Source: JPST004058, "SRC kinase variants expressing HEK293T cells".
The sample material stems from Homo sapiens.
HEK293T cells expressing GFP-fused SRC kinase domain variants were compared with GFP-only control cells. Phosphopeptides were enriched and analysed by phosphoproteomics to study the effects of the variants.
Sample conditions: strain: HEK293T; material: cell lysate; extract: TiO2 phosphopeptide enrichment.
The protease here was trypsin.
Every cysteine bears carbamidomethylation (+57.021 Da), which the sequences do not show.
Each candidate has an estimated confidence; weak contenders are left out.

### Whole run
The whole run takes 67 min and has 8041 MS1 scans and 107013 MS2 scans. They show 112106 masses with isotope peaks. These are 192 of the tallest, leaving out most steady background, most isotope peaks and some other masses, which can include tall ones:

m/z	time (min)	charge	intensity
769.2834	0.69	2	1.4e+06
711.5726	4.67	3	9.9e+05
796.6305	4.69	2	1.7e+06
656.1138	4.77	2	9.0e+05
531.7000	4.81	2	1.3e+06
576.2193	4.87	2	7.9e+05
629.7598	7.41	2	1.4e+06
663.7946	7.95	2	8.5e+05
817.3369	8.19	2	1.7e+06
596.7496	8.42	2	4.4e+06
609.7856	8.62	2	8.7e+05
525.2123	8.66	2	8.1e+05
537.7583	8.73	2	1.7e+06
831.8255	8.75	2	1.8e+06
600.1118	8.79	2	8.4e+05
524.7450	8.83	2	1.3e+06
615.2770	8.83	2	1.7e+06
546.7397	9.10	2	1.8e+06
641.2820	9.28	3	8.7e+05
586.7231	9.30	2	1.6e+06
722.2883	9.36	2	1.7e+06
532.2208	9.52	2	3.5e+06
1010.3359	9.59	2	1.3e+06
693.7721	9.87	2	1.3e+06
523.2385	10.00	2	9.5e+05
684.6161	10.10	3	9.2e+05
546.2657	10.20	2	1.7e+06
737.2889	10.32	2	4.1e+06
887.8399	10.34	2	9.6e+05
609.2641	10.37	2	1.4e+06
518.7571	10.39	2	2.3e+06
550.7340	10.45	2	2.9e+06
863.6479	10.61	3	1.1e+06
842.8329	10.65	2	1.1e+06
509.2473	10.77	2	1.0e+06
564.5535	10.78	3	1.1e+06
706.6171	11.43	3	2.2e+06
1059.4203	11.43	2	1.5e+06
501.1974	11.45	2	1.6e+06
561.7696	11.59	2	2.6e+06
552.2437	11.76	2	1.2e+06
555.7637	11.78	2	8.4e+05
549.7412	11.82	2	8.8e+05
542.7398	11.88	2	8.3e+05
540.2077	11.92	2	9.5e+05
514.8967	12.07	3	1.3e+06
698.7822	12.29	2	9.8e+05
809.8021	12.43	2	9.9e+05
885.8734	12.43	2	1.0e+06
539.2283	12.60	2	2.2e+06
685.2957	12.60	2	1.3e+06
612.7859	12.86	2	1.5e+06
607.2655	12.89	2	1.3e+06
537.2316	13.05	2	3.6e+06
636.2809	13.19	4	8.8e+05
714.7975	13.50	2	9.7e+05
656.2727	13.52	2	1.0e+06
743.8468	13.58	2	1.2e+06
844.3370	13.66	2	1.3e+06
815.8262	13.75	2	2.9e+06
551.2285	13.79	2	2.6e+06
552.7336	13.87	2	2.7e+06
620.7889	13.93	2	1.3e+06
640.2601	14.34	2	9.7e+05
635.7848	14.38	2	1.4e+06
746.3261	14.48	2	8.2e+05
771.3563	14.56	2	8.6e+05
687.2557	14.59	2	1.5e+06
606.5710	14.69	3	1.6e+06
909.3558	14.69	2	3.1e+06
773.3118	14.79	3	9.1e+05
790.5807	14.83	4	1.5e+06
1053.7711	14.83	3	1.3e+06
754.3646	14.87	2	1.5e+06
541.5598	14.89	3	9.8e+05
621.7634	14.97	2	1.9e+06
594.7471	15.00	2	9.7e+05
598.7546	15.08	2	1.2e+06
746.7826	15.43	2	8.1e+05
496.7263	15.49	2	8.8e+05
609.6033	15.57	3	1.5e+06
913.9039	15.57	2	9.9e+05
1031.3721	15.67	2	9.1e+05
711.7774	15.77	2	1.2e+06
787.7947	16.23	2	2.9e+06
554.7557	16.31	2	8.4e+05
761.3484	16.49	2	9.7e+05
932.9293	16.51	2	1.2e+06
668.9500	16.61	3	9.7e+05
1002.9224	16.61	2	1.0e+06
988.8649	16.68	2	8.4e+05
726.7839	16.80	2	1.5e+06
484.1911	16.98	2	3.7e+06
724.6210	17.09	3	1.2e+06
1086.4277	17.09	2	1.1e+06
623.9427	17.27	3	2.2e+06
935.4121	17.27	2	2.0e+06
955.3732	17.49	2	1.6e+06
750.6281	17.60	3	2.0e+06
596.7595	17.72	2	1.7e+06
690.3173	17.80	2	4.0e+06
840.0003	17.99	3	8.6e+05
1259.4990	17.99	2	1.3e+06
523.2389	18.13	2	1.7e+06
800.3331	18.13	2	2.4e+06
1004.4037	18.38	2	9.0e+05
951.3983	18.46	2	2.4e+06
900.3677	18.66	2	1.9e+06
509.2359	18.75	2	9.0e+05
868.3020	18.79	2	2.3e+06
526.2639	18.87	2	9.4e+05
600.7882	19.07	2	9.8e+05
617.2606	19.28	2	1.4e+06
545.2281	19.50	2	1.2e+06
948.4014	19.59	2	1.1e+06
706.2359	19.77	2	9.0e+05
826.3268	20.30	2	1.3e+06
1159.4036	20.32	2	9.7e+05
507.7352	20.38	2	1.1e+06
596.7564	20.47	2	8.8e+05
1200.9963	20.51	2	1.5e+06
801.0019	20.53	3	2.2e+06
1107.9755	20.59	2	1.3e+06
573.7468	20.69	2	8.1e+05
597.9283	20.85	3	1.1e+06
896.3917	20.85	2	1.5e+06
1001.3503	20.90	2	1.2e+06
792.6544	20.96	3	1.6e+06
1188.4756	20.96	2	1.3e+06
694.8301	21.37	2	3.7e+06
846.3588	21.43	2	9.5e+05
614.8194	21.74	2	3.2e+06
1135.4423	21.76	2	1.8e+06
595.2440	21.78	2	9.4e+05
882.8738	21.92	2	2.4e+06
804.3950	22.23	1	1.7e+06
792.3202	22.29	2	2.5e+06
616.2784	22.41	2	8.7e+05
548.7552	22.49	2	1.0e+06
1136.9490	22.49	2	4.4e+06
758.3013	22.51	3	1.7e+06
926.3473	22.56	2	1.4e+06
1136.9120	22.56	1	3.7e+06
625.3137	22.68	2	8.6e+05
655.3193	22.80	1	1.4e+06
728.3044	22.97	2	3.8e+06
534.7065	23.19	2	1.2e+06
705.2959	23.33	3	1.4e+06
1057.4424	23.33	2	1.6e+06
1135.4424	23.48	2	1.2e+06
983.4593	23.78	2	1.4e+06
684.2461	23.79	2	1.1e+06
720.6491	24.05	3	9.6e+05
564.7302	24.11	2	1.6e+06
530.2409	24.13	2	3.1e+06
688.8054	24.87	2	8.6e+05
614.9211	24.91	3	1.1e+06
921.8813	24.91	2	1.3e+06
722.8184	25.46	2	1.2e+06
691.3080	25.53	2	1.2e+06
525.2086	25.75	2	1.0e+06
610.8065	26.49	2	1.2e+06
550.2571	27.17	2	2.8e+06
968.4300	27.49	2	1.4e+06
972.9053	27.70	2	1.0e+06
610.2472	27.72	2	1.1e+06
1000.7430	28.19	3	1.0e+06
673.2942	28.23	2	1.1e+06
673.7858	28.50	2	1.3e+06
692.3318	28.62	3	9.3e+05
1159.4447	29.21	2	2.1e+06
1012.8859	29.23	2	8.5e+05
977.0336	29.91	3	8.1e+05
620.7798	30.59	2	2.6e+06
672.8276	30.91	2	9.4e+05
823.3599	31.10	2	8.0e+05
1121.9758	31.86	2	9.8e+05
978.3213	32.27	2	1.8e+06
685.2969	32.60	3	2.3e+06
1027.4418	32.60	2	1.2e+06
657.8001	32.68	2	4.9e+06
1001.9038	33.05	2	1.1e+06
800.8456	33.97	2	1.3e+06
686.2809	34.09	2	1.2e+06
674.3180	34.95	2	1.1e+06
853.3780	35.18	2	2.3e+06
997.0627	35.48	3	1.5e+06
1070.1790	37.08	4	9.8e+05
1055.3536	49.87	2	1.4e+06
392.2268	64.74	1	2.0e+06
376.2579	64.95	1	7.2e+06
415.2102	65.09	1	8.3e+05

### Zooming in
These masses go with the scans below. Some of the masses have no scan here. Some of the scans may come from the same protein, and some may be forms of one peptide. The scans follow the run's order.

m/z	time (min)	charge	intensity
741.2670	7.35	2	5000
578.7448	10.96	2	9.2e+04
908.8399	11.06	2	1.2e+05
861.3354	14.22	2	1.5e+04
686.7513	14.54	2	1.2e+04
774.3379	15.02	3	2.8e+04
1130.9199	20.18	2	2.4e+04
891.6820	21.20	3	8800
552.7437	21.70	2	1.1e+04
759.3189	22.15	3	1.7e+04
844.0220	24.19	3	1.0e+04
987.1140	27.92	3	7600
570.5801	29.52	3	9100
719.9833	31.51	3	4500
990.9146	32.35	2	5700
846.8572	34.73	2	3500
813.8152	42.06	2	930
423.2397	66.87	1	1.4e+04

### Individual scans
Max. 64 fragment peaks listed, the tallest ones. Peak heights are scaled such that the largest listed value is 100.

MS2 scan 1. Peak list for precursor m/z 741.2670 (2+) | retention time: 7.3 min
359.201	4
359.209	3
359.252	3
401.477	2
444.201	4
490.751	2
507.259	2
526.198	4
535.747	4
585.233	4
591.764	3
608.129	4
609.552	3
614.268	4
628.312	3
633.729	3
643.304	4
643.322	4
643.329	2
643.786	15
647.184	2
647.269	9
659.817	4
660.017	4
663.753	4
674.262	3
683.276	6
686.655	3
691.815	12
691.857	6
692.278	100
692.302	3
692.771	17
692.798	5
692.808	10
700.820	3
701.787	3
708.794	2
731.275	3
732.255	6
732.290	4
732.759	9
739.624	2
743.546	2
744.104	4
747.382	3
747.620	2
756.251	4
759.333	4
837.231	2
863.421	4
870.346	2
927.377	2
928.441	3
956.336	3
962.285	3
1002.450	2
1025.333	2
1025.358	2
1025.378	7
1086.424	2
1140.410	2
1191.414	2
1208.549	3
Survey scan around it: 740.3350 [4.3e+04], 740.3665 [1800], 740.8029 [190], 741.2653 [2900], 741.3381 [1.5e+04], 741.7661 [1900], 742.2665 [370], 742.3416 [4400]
Ion assignments: 692.28 parent-H3PO4^2+ | 732.76 parent-NH3^2+ | 732.26 parent-H2O^2+ | 585.23 y10-NH3^2+ | 526.20 y4 | 359.20 y3 | 756.25 b6 | 628.31 y6-H3PO4 | 956.34 b8 | 1025.36 b9-H3PO4
Peptide: S(+79.97)QGCSREAS(+79.97)PSR (weak, 55%); alternatively SQGCS(+79.97)REAS(+79.97)PSR (very weak, 30%)
Positional isomers that this scan does not fully resolve.
Protein: CLIP-associating protein 2 (CLASP2, O75122)

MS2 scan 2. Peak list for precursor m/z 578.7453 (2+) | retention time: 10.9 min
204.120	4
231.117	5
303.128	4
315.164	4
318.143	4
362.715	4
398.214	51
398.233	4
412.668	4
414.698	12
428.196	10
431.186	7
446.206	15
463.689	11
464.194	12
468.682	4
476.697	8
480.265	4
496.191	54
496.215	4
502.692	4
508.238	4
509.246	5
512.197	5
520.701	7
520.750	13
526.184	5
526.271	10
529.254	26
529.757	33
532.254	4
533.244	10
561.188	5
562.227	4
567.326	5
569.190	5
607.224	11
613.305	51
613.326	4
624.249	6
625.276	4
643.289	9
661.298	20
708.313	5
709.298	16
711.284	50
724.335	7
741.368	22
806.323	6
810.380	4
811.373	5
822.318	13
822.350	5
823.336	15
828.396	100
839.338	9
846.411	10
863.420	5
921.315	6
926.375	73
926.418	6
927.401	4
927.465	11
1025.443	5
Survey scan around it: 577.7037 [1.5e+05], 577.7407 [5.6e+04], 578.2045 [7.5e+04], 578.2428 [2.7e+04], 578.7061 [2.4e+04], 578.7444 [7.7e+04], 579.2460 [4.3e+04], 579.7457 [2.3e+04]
Ion assignments: 828.40 y8-H3PO4 | 926.38 y8 | 496.19 y4 | 398.21 y4-H3PO4 | 613.31 y6-H3PO4 | 711.28 y6 | 529.76 parent-H3PO4^2+ | 741.37 y7-H3PO4 | 661.30 b6 | 446.21 b4 | 822.32 y7-NH3 | 414.70 y8-H3PO4^2+ | 464.19 y8^2+ 13C | 463.69 y8^2+ | 607.22 y5-NH3 | 927.47 y9-H3PO4 | 428.20 b4-H2O | 533.24 b5 | 526.27 y5-H3PO4 | 643.29 b6-H2O | 839.34 y7 | 431.19 SQSQ internal | 624.25 y5 | 1025.44 y9 | 231.12 b2 | 315.16 VSQ internal | 318.14 b3 | 303.13 SQS internal
Peptide: MVSQSQPGS(+79.97)R (very strong, 99%)
Protein: CLIP-associating protein 2 (CLASP2, O75122)

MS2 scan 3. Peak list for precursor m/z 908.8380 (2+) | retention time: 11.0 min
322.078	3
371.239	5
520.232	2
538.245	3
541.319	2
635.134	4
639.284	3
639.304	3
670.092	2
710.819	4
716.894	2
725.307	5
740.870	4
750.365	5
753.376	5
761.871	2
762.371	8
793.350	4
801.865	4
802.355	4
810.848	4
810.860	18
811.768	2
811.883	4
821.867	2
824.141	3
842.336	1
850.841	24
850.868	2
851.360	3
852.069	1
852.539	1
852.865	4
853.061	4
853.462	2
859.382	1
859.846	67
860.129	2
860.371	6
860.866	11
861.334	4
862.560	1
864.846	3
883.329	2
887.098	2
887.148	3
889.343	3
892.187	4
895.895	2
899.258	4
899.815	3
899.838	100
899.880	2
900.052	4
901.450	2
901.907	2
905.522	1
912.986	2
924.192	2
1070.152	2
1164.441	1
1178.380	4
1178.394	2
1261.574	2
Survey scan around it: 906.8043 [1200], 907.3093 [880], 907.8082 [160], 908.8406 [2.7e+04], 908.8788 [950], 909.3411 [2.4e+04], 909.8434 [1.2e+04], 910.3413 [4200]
Ion assignments: 899.84 parent-H2O^2+ | 859.85 parent-H3PO4^2+ | 371.24 y3 | 725.31 y11^2+ | 639.28 y5 | 538.25 y4 | 520.23 y4-H2O | 1178.39 b9 | 541.32 y5-H3PO4 | 1164.44 y9
Peptide: EAS(+79.97)RESS(+79.97)RDTS(+79.97)PVR (very weak, 25%); alternatively EAS(+79.97)RES(+79.97)SRDTS(+79.97)PVR (very weak, 20%)
Positional isomers that this scan does not fully resolve.
Protein: CLIP-associating protein 2 (CLASP2, O75122), if the peptide is right

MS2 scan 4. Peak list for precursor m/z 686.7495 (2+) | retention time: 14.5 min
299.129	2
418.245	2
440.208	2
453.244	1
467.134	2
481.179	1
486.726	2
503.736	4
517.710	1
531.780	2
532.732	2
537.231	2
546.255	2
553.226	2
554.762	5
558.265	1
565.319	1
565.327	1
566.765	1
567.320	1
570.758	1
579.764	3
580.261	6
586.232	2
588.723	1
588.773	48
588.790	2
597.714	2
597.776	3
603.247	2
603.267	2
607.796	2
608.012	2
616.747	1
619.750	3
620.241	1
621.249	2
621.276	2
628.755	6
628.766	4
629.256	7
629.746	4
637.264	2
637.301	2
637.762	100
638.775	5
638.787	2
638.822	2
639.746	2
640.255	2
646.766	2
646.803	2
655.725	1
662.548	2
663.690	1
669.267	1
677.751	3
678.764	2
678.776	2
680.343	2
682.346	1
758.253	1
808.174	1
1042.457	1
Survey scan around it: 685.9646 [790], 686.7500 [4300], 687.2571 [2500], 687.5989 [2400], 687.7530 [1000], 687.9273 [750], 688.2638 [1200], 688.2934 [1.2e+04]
Ion assignments: 637.76 parent-H3PO4^2+ | 503.74 y8-H3PO4^2+ | 418.25 y3 | 603.25 y9^2+ | 680.34 y5 | 565.32 y4 | 808.17 b6
Peptide: S(+79.97)TQS(+79.97)EDFSRR (strong, 90%)
Protein: Ras GTPase-activating protein nGAP (RASAL2, Q9UJF2)

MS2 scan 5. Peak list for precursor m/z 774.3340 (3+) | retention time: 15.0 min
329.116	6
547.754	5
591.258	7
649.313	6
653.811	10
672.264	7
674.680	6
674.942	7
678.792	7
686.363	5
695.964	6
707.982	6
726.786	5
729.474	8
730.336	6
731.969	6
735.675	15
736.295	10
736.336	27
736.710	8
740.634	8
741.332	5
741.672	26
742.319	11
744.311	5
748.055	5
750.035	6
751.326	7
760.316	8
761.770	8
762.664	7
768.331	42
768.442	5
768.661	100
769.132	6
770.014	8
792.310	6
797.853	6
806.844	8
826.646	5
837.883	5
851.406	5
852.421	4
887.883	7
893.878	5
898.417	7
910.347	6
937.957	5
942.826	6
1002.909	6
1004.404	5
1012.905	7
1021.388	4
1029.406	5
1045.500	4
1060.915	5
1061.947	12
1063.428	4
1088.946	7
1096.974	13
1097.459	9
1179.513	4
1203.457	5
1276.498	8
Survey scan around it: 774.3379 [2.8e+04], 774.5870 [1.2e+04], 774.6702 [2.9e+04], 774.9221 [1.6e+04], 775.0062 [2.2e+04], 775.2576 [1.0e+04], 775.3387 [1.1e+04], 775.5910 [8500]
Ion assignments: 768.66 parent-NH3^3+ | 768.33 parent-H2O^3+ | 741.67 parent-H3PO4^3+ | 797.85 y15^2+ | 1002.91 b18^2+ | 1179.51 y10
Peptide: HCVGLCTDGAASMTGRY(+79.97)SGLK (weak, 50%)
Protein: Zinc finger MYM-type protein 6 (ZMYM6, O95789), if the peptide is right

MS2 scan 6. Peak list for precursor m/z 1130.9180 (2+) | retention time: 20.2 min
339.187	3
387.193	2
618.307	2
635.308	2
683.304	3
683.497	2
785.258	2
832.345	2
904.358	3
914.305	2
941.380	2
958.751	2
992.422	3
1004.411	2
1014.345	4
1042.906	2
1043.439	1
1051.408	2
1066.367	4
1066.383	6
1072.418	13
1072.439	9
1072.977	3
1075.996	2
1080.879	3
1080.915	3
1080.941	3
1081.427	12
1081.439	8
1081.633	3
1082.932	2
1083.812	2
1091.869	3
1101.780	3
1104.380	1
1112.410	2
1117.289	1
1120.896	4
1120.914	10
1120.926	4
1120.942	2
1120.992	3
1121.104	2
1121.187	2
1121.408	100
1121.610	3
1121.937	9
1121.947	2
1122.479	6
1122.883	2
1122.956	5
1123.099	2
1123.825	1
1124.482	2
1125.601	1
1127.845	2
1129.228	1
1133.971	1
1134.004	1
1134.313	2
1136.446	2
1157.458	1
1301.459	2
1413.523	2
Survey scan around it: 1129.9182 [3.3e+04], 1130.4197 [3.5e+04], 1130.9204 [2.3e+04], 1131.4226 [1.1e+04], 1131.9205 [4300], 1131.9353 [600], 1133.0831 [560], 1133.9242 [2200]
Ion assignments: 1121.41 parent-H2O^2+ | 1081.43 parent-H3PO4^2+
Peptide: EDDPSYEQSS(+79.97)GEDDGGHVEK isolated at M+1 (very weak, 20%); alternatively EDDPSYEQS(+79.97)SGEDDGGHVEK isolated at M+1 (very weak, 20%); alternatively EDDPSY(+79.97)EQSSGEDDGGHVEK isolated at M+1 (very weak, 10%); alternatively EDDPS(+79.97)YEQSSGEDDGGHVEK isolated at M+1 (very weak, 5%)
Positional isomers that this scan does not fully resolve.
Protein: S100P-binding protein (S100PBP, Q96BU1), if the peptide is right

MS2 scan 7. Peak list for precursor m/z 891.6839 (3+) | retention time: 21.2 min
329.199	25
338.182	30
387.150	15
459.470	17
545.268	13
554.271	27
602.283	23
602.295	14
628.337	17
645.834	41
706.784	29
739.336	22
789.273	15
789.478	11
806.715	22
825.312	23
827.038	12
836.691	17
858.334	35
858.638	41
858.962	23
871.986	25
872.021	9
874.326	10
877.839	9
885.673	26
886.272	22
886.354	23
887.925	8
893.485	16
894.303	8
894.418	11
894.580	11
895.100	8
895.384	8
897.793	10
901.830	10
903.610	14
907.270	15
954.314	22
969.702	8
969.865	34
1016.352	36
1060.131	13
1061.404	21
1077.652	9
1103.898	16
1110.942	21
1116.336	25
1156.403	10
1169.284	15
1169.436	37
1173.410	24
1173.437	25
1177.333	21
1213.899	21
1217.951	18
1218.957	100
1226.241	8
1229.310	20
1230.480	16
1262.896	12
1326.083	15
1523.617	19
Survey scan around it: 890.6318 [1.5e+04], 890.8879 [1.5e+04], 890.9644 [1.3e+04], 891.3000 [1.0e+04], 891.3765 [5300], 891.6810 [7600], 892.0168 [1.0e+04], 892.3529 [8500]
Ion assignments: 338.18 b3 | 885.67 parent-H2O^3+ | 329.20 y3 | 739.34 y7 | 1523.62 y13-H2O | 1217.95 y20^2+ | 1103.90 y18^2+ | 602.30 y6 | 545.27 y5 | 874.33 b7
Peptide: THVESCCEETY(+79.97)ETLDHGSEPGR (moderate, 80%); alternatively THVESCCEETYET(+79.97)LDHGSEPGR (very weak, 5%)
Positional isomers that this scan does not fully resolve.
Protein: Protein PRR14L (PRR14L, Q5THK1)

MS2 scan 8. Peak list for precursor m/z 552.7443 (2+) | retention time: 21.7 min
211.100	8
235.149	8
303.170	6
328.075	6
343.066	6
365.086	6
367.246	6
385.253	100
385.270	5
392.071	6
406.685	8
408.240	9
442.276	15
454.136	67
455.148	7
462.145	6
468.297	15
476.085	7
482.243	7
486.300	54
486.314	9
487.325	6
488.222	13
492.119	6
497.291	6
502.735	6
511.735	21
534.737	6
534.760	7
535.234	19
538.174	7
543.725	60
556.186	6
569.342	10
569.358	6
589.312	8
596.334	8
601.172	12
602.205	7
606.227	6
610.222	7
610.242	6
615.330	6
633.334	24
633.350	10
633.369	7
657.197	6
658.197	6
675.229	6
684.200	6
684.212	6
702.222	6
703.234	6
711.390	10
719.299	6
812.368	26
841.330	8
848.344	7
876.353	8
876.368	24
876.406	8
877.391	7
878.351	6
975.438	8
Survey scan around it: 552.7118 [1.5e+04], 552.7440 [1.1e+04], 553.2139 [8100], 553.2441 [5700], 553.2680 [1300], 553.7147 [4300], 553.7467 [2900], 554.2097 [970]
Ion assignments: 385.25 y3 | 454.14 b3-H2O | 486.30 y4 | 812.37 y6-CH4SO | 876.37 y6 | 633.33 y5 | 468.30 y4-H2O | 488.22 y7^2+ | 601.17 b4-H2O | 569.34 y5-CH4SO | 975.44 y7 | 367.25 y3-H2O | 702.22 b5-H2O | 492.12 Y(+79.97)M(+15.99)T internal | 615.33 y5-H2O
Peptide: EVY(+79.97)M(+15.99)TPLR (very strong, 99%)
Protein: Condensin complex subunit 3 (NCAPG, Q9BPX3)

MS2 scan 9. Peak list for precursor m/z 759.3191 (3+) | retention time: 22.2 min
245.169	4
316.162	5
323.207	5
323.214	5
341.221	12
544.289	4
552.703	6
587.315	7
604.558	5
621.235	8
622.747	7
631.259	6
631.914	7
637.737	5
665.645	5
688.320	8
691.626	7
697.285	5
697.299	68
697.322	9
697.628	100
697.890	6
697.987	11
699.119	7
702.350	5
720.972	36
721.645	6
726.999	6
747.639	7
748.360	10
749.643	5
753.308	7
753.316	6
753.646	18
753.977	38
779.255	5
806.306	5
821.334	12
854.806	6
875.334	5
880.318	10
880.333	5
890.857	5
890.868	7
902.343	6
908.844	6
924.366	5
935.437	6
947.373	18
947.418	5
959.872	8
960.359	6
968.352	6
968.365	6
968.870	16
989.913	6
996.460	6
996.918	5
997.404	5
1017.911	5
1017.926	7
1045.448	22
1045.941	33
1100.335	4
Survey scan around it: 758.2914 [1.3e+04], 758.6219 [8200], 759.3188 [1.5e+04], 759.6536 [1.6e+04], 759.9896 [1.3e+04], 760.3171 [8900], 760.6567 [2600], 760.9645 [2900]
Ion assignments: 697.63 y18^3+ 13C | 697.30 y18^3+ | 753.98 parent-NH3^3+ 13C | 720.97 y19^3+ | 1045.45 y18^2+ | 753.65 parent-NH3^3+ | 947.37 y16^2+ | 821.33 y14^2+ | 341.22 y3 | 880.32 b15-H2O^2+ | 748.36 b7 | 621.24 y10^2+ | 552.70 y9^2+ | 753.32 parent-H2O^3+ | 968.37 b17^2+ | 996.92 y17^2+ | 323.21 y3-H2O
Peptide: DAPVDHLGTEHCY(+79.97)DSSAPPK (strong, 85%)
Protein: Endonuclease III-like protein 1 (NTHL1, P78549)

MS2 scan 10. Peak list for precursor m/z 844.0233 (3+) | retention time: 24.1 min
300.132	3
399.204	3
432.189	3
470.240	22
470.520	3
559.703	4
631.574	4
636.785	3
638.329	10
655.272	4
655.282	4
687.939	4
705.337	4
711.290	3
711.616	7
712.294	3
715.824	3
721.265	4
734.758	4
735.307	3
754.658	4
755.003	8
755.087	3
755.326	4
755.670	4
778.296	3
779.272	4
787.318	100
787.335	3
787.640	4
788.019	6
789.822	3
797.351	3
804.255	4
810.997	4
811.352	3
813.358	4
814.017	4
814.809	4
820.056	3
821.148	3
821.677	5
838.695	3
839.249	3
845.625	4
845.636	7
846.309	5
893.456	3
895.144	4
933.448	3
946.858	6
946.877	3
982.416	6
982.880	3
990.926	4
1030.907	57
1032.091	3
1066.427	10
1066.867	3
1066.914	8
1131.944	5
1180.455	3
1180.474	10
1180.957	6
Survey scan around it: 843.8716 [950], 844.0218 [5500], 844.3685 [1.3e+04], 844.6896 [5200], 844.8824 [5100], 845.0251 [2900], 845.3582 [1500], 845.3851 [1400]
Ion assignments: 787.32 y22^3+ | 1030.91 y19^2+ | 470.24 b5 | 1066.43 y20^2+ | 1180.47 y22^2+ | 638.33 b7 | 946.86 y17^2+ | 982.42 y8-H3PO4 | 1131.94 y21^2+ | 755.33 y5 | 893.46 b10 | 811.35 parent-H3PO4^3+ | 399.20 b4
Peptide: AVPMAPAPASPGSSNDSS(+79.97)ARS(+79.97)QER (very weak, 20%); alternatively AVPMAPAPASPGSSNDS(+79.97)SARS(+79.97)QER (very weak, 20%); alternatively AVPMAPAPASPGSSNDS(+79.97)S(+79.97)ARSQER (very weak, 10%); alternatively AVPMAPAPASPGS(+79.97)SNDSSARS(+79.97)QER (very weak, 10%)
Positional isomers that this scan does not fully resolve.
Protein: Microtubule-associated protein 1S (MAP1S, Q66K74), if the peptide is right

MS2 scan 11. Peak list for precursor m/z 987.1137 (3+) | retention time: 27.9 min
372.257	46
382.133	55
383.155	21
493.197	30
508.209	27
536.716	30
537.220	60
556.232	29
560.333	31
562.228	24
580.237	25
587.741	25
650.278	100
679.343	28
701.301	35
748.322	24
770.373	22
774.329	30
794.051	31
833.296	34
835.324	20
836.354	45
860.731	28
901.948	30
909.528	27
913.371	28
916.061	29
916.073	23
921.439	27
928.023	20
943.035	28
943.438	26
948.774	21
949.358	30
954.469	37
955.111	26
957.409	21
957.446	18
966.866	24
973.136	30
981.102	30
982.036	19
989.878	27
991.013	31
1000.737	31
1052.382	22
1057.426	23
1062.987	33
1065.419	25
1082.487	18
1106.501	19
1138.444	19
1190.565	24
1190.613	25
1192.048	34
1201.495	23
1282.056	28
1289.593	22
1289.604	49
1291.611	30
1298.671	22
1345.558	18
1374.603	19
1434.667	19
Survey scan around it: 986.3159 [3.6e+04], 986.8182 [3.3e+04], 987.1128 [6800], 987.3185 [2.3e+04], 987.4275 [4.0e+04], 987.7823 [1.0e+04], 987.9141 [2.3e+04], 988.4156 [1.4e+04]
Ion assignments: 382.13 b3 | 1289.60 y25^2+ | 372.26 y3 | 954.47 parent-H3PO4^3+ | 1062.99 y20^2+ | 560.33 y5 | 981.10 parent-H2O^3+ | 580.24 b5 | 562.23 b5-H2O | 748.32 b7 | 1190.57 y23^2+ | 1201.50 y10 | 1106.50 y21^2+
Peptide: TLS(+79.97)PTPASATAPTSQGIPTS(+79.97)DEESTPKK (very weak, 25%); alternatively TLS(+79.97)PTPASATAPTSQGIPT(+79.97)SDEESTPKK (very weak, 20%); alternatively TLS(+79.97)PTPASATAPTS(+79.97)QGIPTSDEESTPKK (very weak, 10%); alternatively TLS(+79.97)PTPASATAPTSQGIPTSDEEST(+79.97)PKK (very weak, 5%)
Positional isomers that this scan does not fully resolve.
Protein: Inner centromere protein (INCENP, Q9NQS7), if the peptide is right

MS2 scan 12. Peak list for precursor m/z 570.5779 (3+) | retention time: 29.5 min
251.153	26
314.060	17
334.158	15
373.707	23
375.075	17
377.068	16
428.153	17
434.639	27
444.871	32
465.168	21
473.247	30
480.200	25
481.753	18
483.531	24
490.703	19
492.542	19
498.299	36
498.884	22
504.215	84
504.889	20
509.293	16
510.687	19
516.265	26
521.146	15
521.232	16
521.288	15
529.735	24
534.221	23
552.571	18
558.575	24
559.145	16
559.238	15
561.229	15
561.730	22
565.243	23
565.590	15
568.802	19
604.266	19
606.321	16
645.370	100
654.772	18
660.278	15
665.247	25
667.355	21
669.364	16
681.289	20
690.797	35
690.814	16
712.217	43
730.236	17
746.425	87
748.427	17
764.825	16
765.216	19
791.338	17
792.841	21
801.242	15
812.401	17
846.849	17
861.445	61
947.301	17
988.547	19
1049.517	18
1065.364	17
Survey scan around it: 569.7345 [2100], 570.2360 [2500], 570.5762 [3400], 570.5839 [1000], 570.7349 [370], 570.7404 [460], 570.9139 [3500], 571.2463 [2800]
Ion assignments: 645.37 y5 | 746.43 y6 | 504.22 y12^3+ | 861.45 y7 | 498.30 y4 | 516.27 y9-H2O^2+ | 373.71 y6^2+ | 681.29 y11-H2O^2+ | 481.75 y8^2+ | 1049.52 y9 | 791.34 y13^2+ | 947.30 b8-NH3 | 1065.36 b9 | 730.24 b6-H2O
Peptide: QAMY(+79.97)SSTDTFTHLK (moderate, 70%); alternatively QAMYS(+79.97)STDTFTHLK (very weak, 15%); alternatively QAMYSS(+79.97)TDTFTHLK (very weak, 10%)
Positional isomers that this scan does not fully resolve.
Protein: Histone-lysine N-methyltransferase 2C (KMT2C, Q8NEZ4)

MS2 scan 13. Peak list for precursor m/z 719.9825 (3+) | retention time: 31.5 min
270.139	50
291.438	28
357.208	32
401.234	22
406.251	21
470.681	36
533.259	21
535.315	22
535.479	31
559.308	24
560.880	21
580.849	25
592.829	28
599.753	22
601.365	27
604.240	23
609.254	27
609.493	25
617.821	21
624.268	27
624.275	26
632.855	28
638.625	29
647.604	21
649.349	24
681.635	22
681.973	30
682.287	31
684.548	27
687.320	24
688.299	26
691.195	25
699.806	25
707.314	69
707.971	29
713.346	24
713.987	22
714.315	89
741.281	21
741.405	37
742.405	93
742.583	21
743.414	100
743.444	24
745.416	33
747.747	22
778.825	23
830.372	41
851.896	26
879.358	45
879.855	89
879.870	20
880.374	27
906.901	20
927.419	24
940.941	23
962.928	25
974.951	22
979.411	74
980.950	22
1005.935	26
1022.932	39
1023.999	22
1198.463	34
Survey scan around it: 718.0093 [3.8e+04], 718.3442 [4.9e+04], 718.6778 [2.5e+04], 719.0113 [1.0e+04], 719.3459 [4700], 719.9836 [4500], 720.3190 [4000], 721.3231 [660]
Ion assignments: 714.32 parent-NH3^3+ | 879.86 y15^2+ 13C | 979.41 y17^2+ | 879.36 y15^2+ | 830.37 y15-H3PO4^2+ | 1022.93 y18^2+ | 682.29 y18^3+ | 624.27 y16^3+ | 624.28 b11^2+ | 687.32 parent-H3PO4^3+ | 401.23 b4 | 713.99 parent-H2O^3+ | 741.28 y6
Peptide: LSSLGEEMREDGLS(+79.97)PNESK (moderate, 80%); alternatively LSSLGEEMREDGLSPNES(+79.97)K (very weak, 10%)
Positional isomers that this scan does not fully resolve.
Protein: S100P-binding protein (S100PBP, Q96BU1)

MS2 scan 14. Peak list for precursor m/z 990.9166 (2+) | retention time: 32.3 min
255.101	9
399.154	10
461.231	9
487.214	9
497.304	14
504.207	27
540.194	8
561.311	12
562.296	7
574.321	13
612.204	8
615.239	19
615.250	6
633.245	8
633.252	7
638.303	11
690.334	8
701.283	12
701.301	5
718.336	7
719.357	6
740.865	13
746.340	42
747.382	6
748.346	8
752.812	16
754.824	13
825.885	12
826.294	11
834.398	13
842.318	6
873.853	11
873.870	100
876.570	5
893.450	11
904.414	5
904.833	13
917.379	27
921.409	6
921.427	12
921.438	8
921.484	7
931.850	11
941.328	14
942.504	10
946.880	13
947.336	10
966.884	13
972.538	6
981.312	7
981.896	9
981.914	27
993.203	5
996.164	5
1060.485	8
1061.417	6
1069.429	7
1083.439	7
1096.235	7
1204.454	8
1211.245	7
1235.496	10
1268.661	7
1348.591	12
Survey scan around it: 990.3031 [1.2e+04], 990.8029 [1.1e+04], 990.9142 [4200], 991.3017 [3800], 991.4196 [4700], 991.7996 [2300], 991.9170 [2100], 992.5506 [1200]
Ion assignments: 873.87 y16^2+ | 746.34 b7 | 981.91 parent-H2O^2+ | 917.38 y17^2+ | 504.21 b5 | 615.24 b6-H2O | 834.40 y8 | 921.43 y9 | 1348.59 y12 | 399.15 PDGE internal | 1235.50 y11 | 690.33 y6 | 1204.45 b11 | 633.25 b6 | 904.41 y9-NH3
Peptide: FSPDGELY(+79.97)ASGSEDGTLR (very strong, 99%)
Protein: Serine-threonine kinase receptor-associated protein (STRAP, Q9Y3F4)

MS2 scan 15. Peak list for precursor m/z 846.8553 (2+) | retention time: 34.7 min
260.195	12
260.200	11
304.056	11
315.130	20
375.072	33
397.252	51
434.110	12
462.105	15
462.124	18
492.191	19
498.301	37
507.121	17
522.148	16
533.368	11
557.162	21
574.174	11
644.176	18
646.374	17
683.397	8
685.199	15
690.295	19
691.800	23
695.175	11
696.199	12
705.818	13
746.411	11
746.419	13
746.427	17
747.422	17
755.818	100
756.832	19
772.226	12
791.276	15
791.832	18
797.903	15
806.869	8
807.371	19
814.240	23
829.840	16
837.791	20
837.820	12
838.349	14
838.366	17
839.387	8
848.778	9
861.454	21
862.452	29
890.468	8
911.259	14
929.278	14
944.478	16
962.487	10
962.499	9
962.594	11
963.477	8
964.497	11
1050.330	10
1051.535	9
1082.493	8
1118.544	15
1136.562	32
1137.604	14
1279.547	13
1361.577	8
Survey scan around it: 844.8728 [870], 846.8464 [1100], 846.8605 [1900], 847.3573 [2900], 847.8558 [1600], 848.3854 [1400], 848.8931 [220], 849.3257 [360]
Ion assignments: 755.82 y12^2+ | 397.25 y3 | 498.30 y4 | 1136.56 y10 | 814.24 b7-H2O | 861.45 y7 | 690.30 y11^2+ | 644.18 b5 | 944.48 y8-H2O | 1118.54 y10-H2O | 462.11 MY(+79.97)S internal | 838.35 parent-NH3^2+ | 929.28 b8-H2O | 746.42 y6 | 260.20 y2 | 962.50 y8 | 1361.58 y11-H2O
Peptide: (-17.03)-QAMY(+79.97)SSTDTFTHLK (very strong, 99%)
Protein: Histone-lysine N-methyltransferase 2C (KMT2C, Q8NEZ4)

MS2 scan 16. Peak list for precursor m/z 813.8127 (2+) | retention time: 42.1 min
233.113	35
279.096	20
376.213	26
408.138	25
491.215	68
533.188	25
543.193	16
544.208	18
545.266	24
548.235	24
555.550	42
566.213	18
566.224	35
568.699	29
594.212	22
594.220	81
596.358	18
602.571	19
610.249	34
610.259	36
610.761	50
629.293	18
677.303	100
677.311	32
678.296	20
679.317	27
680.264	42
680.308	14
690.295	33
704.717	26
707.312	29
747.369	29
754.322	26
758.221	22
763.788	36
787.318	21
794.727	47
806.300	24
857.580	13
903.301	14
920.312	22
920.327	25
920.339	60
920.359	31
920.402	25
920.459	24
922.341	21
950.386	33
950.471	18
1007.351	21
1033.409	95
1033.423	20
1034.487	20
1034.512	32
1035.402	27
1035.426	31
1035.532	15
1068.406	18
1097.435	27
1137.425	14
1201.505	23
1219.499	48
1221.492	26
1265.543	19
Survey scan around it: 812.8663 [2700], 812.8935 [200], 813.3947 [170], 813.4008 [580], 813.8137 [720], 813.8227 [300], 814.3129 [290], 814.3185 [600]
Ion assignments: 677.30 y5 | 1033.41 y7 | 594.22 b4 | 491.22 y4 | 1219.50 y8 | 566.22 a4 | 610.25 y8^2+ | 707.31 b5 | 408.14 b3 | 920.33 y6 | 279.10 b2 | 903.30 y6-NH3
Peptide: YDEWIY(+79.97)WDSNR (strong, 90%)
Protein: PHD finger protein 20-like protein 1 (PHF20L1, A8MW92)

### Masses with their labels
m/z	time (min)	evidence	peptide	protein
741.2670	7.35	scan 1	S(+79.97)QGCSREAS(+79.97)PSR (site uncertain)	CLASP2
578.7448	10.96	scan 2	MVSQSQPGS(+79.97)R	CLASP2
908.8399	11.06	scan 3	EAS(+79.97)RESS(+79.97)RDTS(+79.97)PVR (only a guess)	CLASP2, if the peptide is right
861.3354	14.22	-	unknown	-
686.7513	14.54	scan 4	S(+79.97)TQS(+79.97)EDFSRR	RASAL2
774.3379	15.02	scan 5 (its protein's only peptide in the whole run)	HCVGLCTDGAASMTGRY(+79.97)SGLK (uncertain)	ZMYM6, if the peptide is right (rests on one peptide)
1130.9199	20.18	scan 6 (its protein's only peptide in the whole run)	EDDPSYEQSS(+79.97)GEDDGGHVEK isolated at M+1 (only a guess)	S100PBP, if the peptide is right (rests on one peptide)
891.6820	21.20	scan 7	THVESCCEETY(+79.97)ETLDHGSEPGR (site uncertain)	PRR14L
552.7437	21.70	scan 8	EVY(+79.97)M(+15.99)TPLR	NCAPG
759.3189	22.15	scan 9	DAPVDHLGTEHCY(+79.97)DSSAPPK	NTHL1
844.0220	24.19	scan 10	AVPMAPAPASPGSSNDSS(+79.97)ARS(+79.97)QER (only a guess)	MAP1S, if the peptide is right
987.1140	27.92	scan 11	TLS(+79.97)PTPASATAPTSQGIPTS(+79.97)DEESTPKK (only a guess)	INCENP, if the peptide is right
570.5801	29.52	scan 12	QAMY(+79.97)SSTDTFTHLK (site uncertain)	KMT2C
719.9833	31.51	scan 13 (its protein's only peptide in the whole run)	LSSLGEEMREDGLS(+79.97)PNESK (site uncertain)	S100PBP (rests on one peptide)
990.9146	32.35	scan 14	FSPDGELY(+79.97)ASGSEDGTLR	STRAP
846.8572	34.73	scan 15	(-17.03)-QAMY(+79.97)SSTDTFTHLK	KMT2C
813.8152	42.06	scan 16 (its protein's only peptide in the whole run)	YDEWIY(+79.97)WDSNR	PHF20L1 (rests on one peptide)
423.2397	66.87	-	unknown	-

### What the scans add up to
- Scans 1 and 2: 2 peptides of CLIP-associating protein 2 (CLASP2, O75122). These scans cover residues 451-460 and 499-510 of its 1294 residues. Scan 3 may belong here too.